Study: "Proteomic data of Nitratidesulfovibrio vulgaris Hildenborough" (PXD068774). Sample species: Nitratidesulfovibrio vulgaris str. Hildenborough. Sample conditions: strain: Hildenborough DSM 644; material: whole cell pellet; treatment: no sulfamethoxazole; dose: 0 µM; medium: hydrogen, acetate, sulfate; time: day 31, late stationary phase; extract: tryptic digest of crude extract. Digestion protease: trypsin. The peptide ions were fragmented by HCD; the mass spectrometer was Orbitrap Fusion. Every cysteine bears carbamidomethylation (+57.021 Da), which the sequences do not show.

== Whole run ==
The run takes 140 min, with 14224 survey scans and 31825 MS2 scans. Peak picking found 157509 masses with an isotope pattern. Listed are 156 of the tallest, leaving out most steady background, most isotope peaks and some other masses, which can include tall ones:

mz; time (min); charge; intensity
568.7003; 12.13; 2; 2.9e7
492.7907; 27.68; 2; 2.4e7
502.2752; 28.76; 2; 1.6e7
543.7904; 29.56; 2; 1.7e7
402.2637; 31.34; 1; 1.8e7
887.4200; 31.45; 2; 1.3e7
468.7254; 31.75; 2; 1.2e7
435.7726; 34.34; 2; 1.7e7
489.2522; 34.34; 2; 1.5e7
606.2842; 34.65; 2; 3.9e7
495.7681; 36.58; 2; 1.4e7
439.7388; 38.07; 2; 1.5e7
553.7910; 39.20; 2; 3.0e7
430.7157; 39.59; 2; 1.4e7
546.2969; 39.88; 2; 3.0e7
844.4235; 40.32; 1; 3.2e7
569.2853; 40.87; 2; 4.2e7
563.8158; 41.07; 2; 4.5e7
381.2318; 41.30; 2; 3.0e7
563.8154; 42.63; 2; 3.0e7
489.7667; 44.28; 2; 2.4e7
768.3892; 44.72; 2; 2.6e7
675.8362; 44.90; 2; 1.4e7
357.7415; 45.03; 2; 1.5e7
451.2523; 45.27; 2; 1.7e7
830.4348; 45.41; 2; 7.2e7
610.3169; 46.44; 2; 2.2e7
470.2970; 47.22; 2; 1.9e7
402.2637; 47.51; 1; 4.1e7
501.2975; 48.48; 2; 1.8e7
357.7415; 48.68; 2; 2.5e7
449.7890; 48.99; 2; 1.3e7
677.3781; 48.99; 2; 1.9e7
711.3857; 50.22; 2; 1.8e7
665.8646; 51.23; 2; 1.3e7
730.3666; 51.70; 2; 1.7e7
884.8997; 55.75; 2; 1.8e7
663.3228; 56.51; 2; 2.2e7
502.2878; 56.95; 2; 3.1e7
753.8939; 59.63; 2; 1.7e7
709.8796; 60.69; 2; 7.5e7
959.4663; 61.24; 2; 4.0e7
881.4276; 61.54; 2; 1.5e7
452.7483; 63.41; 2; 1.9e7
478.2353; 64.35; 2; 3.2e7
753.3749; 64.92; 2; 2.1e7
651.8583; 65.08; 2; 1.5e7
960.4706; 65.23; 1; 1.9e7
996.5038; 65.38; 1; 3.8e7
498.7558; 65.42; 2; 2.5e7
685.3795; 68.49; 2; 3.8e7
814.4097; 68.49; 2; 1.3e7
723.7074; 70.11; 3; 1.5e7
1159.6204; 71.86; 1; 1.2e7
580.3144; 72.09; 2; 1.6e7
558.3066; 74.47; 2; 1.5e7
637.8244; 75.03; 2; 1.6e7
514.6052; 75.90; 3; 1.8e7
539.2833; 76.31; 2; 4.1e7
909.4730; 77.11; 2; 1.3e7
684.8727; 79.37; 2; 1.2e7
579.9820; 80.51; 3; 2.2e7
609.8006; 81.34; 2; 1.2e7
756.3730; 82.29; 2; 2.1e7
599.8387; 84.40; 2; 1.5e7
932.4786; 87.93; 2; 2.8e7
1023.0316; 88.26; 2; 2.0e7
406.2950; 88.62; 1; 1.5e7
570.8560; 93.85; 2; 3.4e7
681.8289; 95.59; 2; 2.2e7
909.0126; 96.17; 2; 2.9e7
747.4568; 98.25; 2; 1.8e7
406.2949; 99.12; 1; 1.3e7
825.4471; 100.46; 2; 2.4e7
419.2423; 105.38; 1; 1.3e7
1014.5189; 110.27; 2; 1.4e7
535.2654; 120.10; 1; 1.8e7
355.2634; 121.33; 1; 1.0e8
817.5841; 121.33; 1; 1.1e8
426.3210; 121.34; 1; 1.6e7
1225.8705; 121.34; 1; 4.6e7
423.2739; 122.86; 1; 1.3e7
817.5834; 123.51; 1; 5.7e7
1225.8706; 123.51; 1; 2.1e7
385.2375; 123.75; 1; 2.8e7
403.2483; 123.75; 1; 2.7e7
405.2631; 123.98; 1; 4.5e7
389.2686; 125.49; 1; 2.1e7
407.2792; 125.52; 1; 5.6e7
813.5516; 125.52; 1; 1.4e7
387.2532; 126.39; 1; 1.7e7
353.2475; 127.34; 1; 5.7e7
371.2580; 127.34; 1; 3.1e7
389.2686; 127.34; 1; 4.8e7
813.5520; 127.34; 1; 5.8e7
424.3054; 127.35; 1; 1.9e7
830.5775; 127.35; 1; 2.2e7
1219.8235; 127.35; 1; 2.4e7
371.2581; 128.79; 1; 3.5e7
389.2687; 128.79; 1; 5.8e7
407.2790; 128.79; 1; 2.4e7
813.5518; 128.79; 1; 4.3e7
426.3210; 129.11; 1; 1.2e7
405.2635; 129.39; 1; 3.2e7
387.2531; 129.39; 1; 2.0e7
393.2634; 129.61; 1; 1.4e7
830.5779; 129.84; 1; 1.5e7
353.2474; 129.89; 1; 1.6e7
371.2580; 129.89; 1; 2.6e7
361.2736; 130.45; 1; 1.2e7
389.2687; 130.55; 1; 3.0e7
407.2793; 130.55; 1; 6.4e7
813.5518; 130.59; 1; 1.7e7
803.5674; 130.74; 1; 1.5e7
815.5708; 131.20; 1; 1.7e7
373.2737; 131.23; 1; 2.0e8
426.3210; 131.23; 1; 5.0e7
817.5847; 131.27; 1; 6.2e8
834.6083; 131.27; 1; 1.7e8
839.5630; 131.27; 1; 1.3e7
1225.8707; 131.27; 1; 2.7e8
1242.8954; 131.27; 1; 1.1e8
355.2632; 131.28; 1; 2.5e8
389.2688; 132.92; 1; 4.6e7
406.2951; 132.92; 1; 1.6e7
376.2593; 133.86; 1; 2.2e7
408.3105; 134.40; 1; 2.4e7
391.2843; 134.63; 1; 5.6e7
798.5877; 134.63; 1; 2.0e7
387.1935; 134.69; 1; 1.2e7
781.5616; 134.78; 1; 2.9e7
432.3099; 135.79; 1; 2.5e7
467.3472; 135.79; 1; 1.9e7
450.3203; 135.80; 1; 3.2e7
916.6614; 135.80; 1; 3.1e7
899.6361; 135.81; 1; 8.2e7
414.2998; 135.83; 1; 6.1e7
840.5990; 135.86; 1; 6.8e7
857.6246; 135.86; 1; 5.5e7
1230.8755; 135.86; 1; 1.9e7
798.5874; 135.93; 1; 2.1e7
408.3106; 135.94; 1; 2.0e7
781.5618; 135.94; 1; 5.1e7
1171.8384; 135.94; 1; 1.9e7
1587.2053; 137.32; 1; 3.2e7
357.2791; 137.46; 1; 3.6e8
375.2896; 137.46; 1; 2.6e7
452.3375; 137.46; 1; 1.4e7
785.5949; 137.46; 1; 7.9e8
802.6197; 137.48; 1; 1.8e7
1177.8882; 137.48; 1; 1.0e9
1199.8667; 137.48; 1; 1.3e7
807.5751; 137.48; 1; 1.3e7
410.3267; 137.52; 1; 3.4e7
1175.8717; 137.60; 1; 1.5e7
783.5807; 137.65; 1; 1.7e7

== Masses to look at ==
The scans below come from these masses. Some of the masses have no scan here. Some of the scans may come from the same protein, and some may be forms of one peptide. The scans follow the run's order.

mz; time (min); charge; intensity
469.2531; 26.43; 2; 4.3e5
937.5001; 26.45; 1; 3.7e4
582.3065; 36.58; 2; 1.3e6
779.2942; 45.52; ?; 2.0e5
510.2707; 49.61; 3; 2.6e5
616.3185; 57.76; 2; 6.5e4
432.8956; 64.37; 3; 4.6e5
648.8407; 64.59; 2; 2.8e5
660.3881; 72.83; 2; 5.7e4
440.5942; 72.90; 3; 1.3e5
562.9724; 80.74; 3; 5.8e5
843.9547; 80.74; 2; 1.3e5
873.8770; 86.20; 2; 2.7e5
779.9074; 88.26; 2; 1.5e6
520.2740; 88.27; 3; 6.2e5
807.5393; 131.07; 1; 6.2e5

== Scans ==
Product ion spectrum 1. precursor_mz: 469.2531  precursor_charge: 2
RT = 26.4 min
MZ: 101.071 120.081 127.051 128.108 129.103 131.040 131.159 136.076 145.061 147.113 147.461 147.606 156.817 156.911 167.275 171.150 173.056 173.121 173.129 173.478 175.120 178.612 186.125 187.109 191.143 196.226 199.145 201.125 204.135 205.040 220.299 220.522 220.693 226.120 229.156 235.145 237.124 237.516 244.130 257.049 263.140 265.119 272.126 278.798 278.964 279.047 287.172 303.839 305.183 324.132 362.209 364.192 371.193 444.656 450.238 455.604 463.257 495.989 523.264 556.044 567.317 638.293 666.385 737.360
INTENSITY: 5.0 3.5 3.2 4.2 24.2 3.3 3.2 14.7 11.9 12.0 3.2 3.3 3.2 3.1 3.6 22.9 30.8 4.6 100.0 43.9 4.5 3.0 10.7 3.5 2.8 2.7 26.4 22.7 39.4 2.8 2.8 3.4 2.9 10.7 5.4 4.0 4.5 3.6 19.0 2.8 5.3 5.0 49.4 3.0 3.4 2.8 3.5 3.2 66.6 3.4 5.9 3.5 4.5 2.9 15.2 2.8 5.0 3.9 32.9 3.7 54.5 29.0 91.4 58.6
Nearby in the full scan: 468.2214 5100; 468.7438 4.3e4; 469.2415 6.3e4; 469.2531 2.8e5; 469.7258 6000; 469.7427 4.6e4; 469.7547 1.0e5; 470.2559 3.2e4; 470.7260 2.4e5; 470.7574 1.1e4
Match: DGVVVYTGK
Chance of being right: 0.99
From: Translation initiation factor IF-2 (infB, Q72ER1)
Ion assignments:
ion	m/z
y1-H2O+	129.103
imm(Y)	136.076
a2+	145.061
y1+	147.113
internal VV-CO	171.150
b2+	173.056
y2-H2O+	186.125
y2-NH3+	187.109
internal VV	199.145
y2+	204.135
internal VY-CO	235.145
internal YT-CO	237.124
a3+	244.130
internal VY	263.140
internal YT	265.119
b3+	272.126
y3-H2O+	287.172
y3+	305.183
internal VVY	362.209
b4+	371.193
y4-H2O+	450.238
internal VVYT	463.257
y5+	567.317
y6+	666.385

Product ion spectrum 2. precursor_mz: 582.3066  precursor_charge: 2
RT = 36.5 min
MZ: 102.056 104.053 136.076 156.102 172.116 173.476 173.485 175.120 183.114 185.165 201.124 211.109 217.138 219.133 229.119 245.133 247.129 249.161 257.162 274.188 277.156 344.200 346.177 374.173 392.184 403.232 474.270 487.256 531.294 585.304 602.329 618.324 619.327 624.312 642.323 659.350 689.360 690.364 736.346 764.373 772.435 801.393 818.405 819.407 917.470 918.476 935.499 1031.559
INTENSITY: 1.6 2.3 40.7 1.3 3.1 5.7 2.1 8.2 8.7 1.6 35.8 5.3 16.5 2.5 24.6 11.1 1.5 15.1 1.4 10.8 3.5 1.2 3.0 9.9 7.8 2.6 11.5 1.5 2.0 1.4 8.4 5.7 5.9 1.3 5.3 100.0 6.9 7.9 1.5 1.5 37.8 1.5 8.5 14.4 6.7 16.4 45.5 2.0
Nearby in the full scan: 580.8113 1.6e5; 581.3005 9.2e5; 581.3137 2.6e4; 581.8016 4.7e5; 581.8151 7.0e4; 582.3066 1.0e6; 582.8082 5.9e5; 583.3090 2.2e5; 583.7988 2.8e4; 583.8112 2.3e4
Match: EVYLGQAEVR
Chance of being right: 0.99
From: Translation initiation factor IF-2 (infB, Q72ER1)
Ion assignments:
ion	m/z
a1+	102.056
imm(Y)	136.076
y1+	175.120
a2+	201.124
b2-H2O+	211.109
b2+	229.119
internal YL-CO	249.161
y2-NH3+	257.162
y2+	274.188
internal YL	277.156
b3-H2O+	374.173
b3+	392.184
y3+	403.232
y4+	474.270
b4-H2O+	487.256
y5-NH3+	585.304
y5+	602.329
y6-NH3+	642.323
y6+	659.350
y7+	772.435
y8-NH3+	918.476
y8+	935.499
Apparently also in the isolation window: MLVEASGEVAR (2+), giving b2+ 245.133, b3+ 344.200, y5+ 531.294, y6+ 618.324, y7+ 689.360, y8+ 818.405, y9+ 917.470

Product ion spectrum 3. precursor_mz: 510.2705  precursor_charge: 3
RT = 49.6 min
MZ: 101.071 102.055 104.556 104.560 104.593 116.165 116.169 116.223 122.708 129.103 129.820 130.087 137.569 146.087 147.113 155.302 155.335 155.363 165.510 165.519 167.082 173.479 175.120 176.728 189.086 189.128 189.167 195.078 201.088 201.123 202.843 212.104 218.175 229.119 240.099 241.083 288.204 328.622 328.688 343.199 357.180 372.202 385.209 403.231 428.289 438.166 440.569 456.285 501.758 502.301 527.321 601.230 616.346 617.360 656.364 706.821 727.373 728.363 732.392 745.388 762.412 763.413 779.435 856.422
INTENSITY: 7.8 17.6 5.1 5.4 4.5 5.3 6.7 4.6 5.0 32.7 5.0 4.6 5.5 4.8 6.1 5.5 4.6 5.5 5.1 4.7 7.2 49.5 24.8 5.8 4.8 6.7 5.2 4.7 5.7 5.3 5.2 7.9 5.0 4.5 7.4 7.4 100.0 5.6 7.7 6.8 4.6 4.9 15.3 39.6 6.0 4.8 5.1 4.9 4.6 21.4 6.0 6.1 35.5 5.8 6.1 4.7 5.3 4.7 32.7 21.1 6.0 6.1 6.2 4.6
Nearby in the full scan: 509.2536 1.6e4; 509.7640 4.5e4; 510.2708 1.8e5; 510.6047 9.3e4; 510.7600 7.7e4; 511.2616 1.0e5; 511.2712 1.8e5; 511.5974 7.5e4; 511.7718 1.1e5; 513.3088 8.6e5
Match: VKDIAEQENVDIR
Chance of being right: 0.99
From: Translation initiation factor IF-2 (infB, Q72ER1)
Ion assignments:
ion	m/z
imm(Q)	101.071
imm(E)	102.055
y1+	175.120
internal AE	201.088
internal DI-CO	201.123
internal DI	229.119
y2+	288.204
b6++	328.688
b3+	343.199
y3+	403.231
a4+	428.289
b4+	456.285
y4+	502.301
b5+	527.321
y5+	616.346
b6+	656.364
y6-H2O+	727.373
y6-NH3+	728.363
y6+	745.388
y7-NH3+	856.422

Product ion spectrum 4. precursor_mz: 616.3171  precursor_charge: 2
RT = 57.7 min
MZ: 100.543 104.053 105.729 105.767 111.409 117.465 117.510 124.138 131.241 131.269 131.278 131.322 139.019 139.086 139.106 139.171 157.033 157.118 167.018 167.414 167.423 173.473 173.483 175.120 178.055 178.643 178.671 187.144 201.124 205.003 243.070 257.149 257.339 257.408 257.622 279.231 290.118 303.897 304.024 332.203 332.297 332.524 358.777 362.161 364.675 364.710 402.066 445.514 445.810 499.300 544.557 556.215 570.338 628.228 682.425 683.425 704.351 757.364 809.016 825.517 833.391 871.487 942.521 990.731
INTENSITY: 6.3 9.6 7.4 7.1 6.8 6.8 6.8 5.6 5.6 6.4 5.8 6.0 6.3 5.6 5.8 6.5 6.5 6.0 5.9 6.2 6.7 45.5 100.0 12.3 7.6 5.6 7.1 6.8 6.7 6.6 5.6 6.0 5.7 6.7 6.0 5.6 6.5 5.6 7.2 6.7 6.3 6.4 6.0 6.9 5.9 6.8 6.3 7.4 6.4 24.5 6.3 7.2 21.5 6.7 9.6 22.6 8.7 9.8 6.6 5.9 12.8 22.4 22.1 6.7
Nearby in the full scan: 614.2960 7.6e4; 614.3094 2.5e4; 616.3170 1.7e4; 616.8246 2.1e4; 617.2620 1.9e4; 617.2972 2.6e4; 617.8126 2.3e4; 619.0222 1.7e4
Match: SAMAGMLAPVQR
Chance of being right: 0.99
From: Translation initiation factor IF-2 (infB, Q72ER1)
Ion assignments:
ion	m/z
imm(M)	104.053
y1+	175.120
b3+	290.118
y4+	499.300
y5+	570.338
y6+	683.425
y8+	871.487
y9+	942.521

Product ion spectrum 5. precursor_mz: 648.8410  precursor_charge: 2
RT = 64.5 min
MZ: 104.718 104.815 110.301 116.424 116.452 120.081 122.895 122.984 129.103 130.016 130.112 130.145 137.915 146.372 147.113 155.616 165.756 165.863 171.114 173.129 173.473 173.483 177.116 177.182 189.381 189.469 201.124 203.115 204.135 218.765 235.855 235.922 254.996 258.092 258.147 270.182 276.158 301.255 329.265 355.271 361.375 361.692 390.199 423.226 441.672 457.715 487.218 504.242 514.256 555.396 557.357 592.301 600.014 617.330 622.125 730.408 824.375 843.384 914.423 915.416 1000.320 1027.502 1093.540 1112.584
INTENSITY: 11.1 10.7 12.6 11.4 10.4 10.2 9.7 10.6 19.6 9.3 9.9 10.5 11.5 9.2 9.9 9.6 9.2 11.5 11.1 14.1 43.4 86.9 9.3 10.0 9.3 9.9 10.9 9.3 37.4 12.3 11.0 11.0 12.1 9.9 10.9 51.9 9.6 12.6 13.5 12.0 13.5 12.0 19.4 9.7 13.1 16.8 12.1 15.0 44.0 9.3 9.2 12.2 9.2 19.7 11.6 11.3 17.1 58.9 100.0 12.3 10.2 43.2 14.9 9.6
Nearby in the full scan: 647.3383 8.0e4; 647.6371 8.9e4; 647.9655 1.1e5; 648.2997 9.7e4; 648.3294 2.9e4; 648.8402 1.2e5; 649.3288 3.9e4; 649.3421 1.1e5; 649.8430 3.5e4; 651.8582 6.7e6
Match: IGVIAGCHVADGK
Chance of being right: 0.99
From: Translation initiation factor IF-2 (infB, Q72ER1)
Ion assignments:
ion	m/z
y1-H2O+	129.103
y1+	147.113
b2+	171.114
y2+	204.135
b3+	270.182
y4+	390.199
y9++	457.715
y10++	514.256
y12++	592.301
y8+	843.384
y9+	914.423
y10+	1027.502

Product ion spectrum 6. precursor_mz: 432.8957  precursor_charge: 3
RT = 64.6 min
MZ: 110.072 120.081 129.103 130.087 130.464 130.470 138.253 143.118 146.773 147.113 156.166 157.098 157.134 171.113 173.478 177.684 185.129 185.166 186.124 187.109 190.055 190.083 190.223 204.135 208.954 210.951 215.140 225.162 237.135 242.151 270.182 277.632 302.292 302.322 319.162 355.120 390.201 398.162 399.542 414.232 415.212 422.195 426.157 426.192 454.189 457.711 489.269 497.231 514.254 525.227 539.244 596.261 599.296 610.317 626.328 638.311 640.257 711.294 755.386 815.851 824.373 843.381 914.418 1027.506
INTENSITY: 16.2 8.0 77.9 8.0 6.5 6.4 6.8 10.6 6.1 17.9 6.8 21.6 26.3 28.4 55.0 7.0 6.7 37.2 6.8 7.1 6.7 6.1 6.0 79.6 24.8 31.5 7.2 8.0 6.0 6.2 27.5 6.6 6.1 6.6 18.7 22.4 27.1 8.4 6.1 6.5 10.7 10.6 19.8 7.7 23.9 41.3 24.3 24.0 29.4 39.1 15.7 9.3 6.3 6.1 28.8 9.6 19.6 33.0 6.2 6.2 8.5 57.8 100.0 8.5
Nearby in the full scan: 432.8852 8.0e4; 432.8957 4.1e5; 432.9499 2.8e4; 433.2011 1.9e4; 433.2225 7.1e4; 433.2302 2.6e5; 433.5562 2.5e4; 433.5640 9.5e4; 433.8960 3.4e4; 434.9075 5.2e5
The same neutral mass as scan 5, at another charge and at about the same time. Recurring here: scan 5's y1+, y2+, y4+, y8+, y9+, y9++, y10+ and y10++.
Match: IGVIAGCHVADGK
Chance of being right: 0.99
From: Translation initiation factor IF-2 (infB, Q72ER1)
Ion assignments:
ion	m/z
imm(H)	110.072
y1-H2O+	129.103
y1-NH3+	130.087
a2+	143.118
y1+	147.113
internal GV	157.098
internal IA-CO	157.134
b2+	171.113
internal IA	185.129
y2-H2O+	186.124
y2-NH3+	187.109
y2+	204.135
internal HV	237.135
internal IAG	242.151
b3+	270.182
y3+	319.162
internal GCH	355.120
y4+	390.201
y8++	422.195
internal AGCH	426.157
internal GCHV	454.189
y9++	457.711
y5+	489.269
y10++	514.254
y6+	626.328
y8+	843.381
y9+	914.418
y10+	1027.506

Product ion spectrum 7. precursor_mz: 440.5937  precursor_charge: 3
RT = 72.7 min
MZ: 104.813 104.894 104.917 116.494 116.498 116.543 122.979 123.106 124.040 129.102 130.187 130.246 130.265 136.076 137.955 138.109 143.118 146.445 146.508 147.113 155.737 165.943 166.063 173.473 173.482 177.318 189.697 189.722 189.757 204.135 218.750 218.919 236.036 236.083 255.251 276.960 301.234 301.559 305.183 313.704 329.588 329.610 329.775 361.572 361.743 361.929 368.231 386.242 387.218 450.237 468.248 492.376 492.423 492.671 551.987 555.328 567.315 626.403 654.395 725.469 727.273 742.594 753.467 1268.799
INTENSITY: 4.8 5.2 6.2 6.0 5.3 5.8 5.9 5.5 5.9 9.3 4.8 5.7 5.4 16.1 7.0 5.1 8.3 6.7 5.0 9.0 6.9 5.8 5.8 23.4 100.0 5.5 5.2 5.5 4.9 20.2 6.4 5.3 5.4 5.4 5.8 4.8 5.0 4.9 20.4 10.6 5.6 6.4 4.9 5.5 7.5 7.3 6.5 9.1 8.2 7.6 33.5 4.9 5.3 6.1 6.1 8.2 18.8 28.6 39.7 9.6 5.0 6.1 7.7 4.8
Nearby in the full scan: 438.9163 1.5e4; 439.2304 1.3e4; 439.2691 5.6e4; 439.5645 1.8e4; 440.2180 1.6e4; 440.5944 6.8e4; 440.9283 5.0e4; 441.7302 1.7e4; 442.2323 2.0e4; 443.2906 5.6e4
Relative to scan 1, the neutral mass is about 382.27 Da heavier. The peaks in common include that scan's y1+, y2+, y3+ and y5+. Shifted by that mass: scan 1's b2+ to 555.328 (b5+ here), b3+ to 654.395 (b6+ here), b4+ to 753.467 (b7+ here).
Match: LLRDGVVVYTGK
Chance of being right: 0.99
From: Translation initiation factor IF-2 (infB, Q72ER1)
Ion assignments:
ion	m/z
y1-H2O+	129.102
imm(Y)	136.076
y1+	147.113
y2+	204.135
y3+	305.183
b7-H2O++	368.231
y4-H2O+	450.237
y4+	468.248
b5+	555.328
y5+	567.315
a6+	626.403
b6+	654.395
a7+	725.469
b7+	753.467

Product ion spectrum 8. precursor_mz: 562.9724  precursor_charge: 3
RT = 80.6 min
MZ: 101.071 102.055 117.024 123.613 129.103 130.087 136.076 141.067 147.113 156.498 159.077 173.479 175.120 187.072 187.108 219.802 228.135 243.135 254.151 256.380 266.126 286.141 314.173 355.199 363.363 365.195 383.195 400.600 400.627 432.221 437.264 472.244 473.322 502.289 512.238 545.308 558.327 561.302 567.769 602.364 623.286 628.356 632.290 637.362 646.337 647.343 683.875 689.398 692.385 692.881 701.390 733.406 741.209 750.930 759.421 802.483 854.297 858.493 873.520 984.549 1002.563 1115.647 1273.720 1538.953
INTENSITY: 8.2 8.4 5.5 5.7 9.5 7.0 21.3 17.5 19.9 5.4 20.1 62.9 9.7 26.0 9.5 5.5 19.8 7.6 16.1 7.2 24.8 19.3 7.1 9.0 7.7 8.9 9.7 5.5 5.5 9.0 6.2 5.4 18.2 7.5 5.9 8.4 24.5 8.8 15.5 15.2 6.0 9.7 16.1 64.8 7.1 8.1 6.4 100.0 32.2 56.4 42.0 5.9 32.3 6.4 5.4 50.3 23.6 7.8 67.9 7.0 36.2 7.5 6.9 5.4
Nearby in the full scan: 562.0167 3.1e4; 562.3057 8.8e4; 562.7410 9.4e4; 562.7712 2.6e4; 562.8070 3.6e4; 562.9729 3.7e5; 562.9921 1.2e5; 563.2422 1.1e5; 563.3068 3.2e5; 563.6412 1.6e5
Match: ADVQGTLEAISEAVRK
Chance of being right: 0.99
From: Translation initiation factor IF-2 (infB, Q72ER1)
Ion assignments:
ion	m/z
imm(Q)	101.071
imm(E)	102.055
y1-H2O+	129.103
y1-NH3+	130.087
y1+	147.113
a2+	159.077
b2+	187.072
internal VQ	228.135
internal LE	243.135
b3+	286.141
internal LEA	314.173
y8++	437.264
y4+	473.322
y10++	558.327
y5+	602.364
y12-H2O++	628.356
y12++	637.362
y6+	689.398
y13-H2O++	692.385
y13-NH3++	692.881
y13++	701.390
y14++	750.930
y7+	802.483
y8+	873.520
y9-H2O+	984.549
y9+	1002.563
y10+	1115.647
y12+	1273.720

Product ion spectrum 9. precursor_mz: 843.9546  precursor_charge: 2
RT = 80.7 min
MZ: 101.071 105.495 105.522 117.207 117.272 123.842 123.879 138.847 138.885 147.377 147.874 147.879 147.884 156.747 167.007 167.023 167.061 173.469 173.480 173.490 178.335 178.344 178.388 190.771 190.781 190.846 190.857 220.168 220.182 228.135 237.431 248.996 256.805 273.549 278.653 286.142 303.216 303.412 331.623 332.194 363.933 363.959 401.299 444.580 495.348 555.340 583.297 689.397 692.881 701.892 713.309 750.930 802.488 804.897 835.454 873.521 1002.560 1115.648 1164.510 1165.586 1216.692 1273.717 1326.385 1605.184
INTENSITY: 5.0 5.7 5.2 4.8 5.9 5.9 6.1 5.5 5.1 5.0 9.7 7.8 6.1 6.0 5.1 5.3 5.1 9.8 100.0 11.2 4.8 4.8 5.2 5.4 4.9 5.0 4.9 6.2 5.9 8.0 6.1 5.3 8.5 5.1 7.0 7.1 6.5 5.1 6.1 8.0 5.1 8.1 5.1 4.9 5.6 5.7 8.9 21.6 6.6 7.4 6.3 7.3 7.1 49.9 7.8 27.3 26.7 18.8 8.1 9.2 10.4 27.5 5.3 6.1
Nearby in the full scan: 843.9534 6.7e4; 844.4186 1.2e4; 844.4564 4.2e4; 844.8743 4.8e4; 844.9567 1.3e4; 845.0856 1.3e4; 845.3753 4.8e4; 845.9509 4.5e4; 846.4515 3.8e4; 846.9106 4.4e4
The same neutral mass as scan 8, in a different charge state and at about the same time. The peaks in common include scan 8's b3+, y6+, y7+, y8+, y9+, y10+, y12+ and y14++.
Match: ADVQGTLEAISEAVRK
Chance of being right: 0.99
From: Translation initiation factor IF-2 (infB, Q72ER1)
Ion assignments:
ion	m/z
imm(Q)	101.071
b3+	286.142
y2+	303.216
y6+	689.397
y13-NH3++	692.881
y14++	750.930
y7+	802.488
precursor-NH3++	835.454
y8+	873.521
y9+	1002.560
y10+	1115.648
y11+	1216.692
y12+	1273.717

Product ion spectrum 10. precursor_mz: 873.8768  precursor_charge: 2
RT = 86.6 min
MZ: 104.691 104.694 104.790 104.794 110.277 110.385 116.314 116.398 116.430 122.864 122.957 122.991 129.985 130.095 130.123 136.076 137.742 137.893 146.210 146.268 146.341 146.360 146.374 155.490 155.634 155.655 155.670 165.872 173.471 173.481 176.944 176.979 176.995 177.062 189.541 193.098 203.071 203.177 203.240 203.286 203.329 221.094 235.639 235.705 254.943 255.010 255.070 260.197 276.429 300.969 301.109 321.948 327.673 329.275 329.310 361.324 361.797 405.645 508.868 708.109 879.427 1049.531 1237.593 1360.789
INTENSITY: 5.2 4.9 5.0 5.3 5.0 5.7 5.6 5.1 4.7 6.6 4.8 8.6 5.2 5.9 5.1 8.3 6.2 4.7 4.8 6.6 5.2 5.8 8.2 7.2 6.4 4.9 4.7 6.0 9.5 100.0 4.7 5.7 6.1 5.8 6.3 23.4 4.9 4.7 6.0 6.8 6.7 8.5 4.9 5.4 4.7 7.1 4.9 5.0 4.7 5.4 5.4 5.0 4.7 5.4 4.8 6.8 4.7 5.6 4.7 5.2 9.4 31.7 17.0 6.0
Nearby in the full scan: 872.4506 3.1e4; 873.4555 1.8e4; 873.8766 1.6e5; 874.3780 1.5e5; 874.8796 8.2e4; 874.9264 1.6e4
Match: GYECGMGLENFNDIK
Chance of being right: 0.90
From: Translation initiation factor IF-2 (infB, Q72ER1)
Ion assignments:
ion	m/z
imm(Y)	136.076
a2+	193.098
b2+	221.094
y2+	260.197
y7+	879.427
y9+	1049.531
y11+	1237.593

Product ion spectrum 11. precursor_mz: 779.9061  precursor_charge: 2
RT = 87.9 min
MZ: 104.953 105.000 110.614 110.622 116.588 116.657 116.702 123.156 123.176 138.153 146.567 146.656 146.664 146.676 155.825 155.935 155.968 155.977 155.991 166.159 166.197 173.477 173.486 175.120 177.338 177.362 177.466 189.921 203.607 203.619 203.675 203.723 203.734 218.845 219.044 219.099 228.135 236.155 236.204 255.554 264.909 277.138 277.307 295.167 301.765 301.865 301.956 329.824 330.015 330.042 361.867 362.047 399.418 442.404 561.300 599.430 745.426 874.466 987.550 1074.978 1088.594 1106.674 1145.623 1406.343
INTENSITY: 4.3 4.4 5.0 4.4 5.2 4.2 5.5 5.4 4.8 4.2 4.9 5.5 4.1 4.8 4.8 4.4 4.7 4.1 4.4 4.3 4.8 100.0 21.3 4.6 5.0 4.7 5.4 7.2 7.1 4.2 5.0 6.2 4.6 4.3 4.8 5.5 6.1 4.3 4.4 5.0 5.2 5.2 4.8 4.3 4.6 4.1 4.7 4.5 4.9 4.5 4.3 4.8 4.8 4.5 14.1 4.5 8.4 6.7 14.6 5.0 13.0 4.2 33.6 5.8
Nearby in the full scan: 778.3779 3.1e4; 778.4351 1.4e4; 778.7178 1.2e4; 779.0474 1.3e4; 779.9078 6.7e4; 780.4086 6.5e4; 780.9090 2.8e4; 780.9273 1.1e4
Compared with scan 9, the neutral mass is about 128.10 Da lighter. Moved by the same mass: that scan's y2+ to 175.120 (y1+ here), y6+ to 561.300 (y5+ here), y8+ to 745.426 (y7+ here), y9+ to 874.466 (y8+ here), y10+ to 987.550 (y9+ here).
Match: ADVQGTLEAISEAVR
Chance of being right: 0.99
From: Translation initiation factor IF-2 (infB, Q72ER1)
Ion assignments:
ion	m/z
y1+	175.120
y5+	561.300
y7+	745.426
y8+	874.466
y9+	987.550
y10+	1088.594
y11+	1145.623

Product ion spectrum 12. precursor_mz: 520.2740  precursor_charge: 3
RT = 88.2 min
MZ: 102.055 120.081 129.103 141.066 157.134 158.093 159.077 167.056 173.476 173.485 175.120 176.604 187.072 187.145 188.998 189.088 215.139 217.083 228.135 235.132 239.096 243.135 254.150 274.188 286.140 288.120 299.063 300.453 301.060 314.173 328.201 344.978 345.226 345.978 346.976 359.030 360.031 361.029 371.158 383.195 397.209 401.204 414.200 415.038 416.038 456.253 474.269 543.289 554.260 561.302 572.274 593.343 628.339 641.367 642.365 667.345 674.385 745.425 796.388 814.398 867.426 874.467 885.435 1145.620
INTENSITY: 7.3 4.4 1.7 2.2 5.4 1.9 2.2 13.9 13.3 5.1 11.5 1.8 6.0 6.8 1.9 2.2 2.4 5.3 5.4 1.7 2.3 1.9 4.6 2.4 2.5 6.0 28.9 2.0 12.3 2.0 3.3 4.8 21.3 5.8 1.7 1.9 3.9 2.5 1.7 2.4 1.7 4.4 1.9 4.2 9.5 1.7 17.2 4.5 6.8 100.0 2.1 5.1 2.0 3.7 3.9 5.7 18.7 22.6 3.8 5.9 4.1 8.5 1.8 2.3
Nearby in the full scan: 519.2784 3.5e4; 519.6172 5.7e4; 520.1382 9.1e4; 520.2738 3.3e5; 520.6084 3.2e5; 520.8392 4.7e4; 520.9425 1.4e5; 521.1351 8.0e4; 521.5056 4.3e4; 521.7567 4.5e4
Same neutral mass as scan 11, in a different charge state and at about the same time. The peaks in common include scan 11's y1+, y5+, y7+, y8+ and y11+.
Match: ADVQGTLEAISEAVR
Chance of being right: 0.99
From: Translation initiation factor IF-2 (infB, Q72ER1)
Ion assignments:
ion	m/z
imm(E)	102.055
y1-NH3+	158.093
a2+	159.077
y1+	175.120
b2+	187.072
internal TL-CO	187.145
internal SE-CO	189.088
internal TL	215.139
internal SE	217.083
internal VQ	228.135
internal LE	243.135
y2+	274.188
b3+	286.140
internal SEA	288.120
internal LEA	314.173
y3-NH3+	328.201
y3+	345.226
internal GTLE	401.204
b4+	414.200
y4-H2O+	456.253
y4+	474.269
y5-H2O+	543.289
b6-H2O+	554.260
y5+	561.302
b6+	572.274
y12-H2O++	628.339
b7-H2O+	667.345
y6+	674.385
y7+	745.425
b8-H2O+	796.388
b8+	814.398
b9-H2O+	867.426
y8+	874.467
b9+	885.435
y11+	1145.620

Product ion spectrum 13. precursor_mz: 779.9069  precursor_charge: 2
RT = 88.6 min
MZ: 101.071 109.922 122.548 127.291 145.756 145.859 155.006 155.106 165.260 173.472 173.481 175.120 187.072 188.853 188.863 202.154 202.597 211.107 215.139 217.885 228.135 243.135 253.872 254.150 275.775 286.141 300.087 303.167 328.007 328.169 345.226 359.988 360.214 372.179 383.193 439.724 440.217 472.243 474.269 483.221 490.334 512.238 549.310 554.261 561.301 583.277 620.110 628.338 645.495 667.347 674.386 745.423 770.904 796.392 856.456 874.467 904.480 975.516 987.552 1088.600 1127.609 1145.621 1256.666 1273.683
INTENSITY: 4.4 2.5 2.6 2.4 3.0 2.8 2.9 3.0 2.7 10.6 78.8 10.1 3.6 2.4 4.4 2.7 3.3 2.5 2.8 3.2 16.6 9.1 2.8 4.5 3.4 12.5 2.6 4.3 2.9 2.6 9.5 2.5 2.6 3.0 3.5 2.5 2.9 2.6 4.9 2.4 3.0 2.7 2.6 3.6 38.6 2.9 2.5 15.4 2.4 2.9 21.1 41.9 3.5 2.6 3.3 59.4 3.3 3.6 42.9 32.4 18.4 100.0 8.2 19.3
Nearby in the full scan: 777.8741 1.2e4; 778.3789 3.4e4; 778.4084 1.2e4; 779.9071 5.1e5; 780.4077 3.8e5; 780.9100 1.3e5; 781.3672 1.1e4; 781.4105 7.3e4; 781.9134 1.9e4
Same neutral mass as scan 12, at another charge and at about the same time. The peaks in common include that scan's y1+, y3+, y4+, y5+, y6+, y7+, y8+ and y11+.
Match: ADVQGTLEAISEAVR
Chance of being right: 0.99
From: Translation initiation factor IF-2 (infB, Q72ER1)
Ion assignments:
ion	m/z
imm(Q)	101.071
y1+	175.120
b2+	187.072
internal TL	215.139
internal VQ	228.135
internal LE	243.135
b3+	286.141
y3+	345.226
y4+	474.269
b6-H2O+	554.261
y5+	561.301
y12-H2O++	628.338
b7-H2O+	667.347
y6+	674.386
y7+	745.423
precursor-H2O++	770.904
b8-H2O+	796.392
y8-H2O+	856.456
y8+	874.467
y9+	987.552
y10+	1088.600
y11-H2O+	1127.609
y11+	1145.621
y12+	1273.683

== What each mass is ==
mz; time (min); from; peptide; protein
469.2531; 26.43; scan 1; DGVVVYTGK; infB
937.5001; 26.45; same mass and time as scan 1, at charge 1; DGVVVYTGK; infB
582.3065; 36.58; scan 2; EVYLGQAEVR; infB
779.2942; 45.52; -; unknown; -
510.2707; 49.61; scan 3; VKDIAEQENVDIR; infB
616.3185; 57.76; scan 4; SAMAGMLAPVQR; infB
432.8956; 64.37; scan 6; IGVIAGCHVADGK; infB
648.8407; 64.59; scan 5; IGVIAGCHVADGK; infB
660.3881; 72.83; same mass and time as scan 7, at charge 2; LLRDGVVVYTGK; infB
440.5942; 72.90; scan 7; LLRDGVVVYTGK; infB
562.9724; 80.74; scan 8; ADVQGTLEAISEAVRK; infB
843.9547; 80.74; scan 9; ADVQGTLEAISEAVRK; infB
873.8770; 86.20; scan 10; GYECGMGLENFNDIK; infB
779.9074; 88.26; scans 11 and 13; ADVQGTLEAISEAVR; infB
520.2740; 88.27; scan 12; ADVQGTLEAISEAVR; infB
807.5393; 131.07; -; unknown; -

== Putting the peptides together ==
- Scans 1, 2, 3, 4, 5, 6, 7, 8, 9, 10, 11, 12 and 13: 9 peptides of Translation initiation factor IF-2 (infB, Q72ER1). These scans cover residues 885-900, 944-956, 970-991, 999-1011, 1020-1031 and 1048-1062 of its 1079 residues.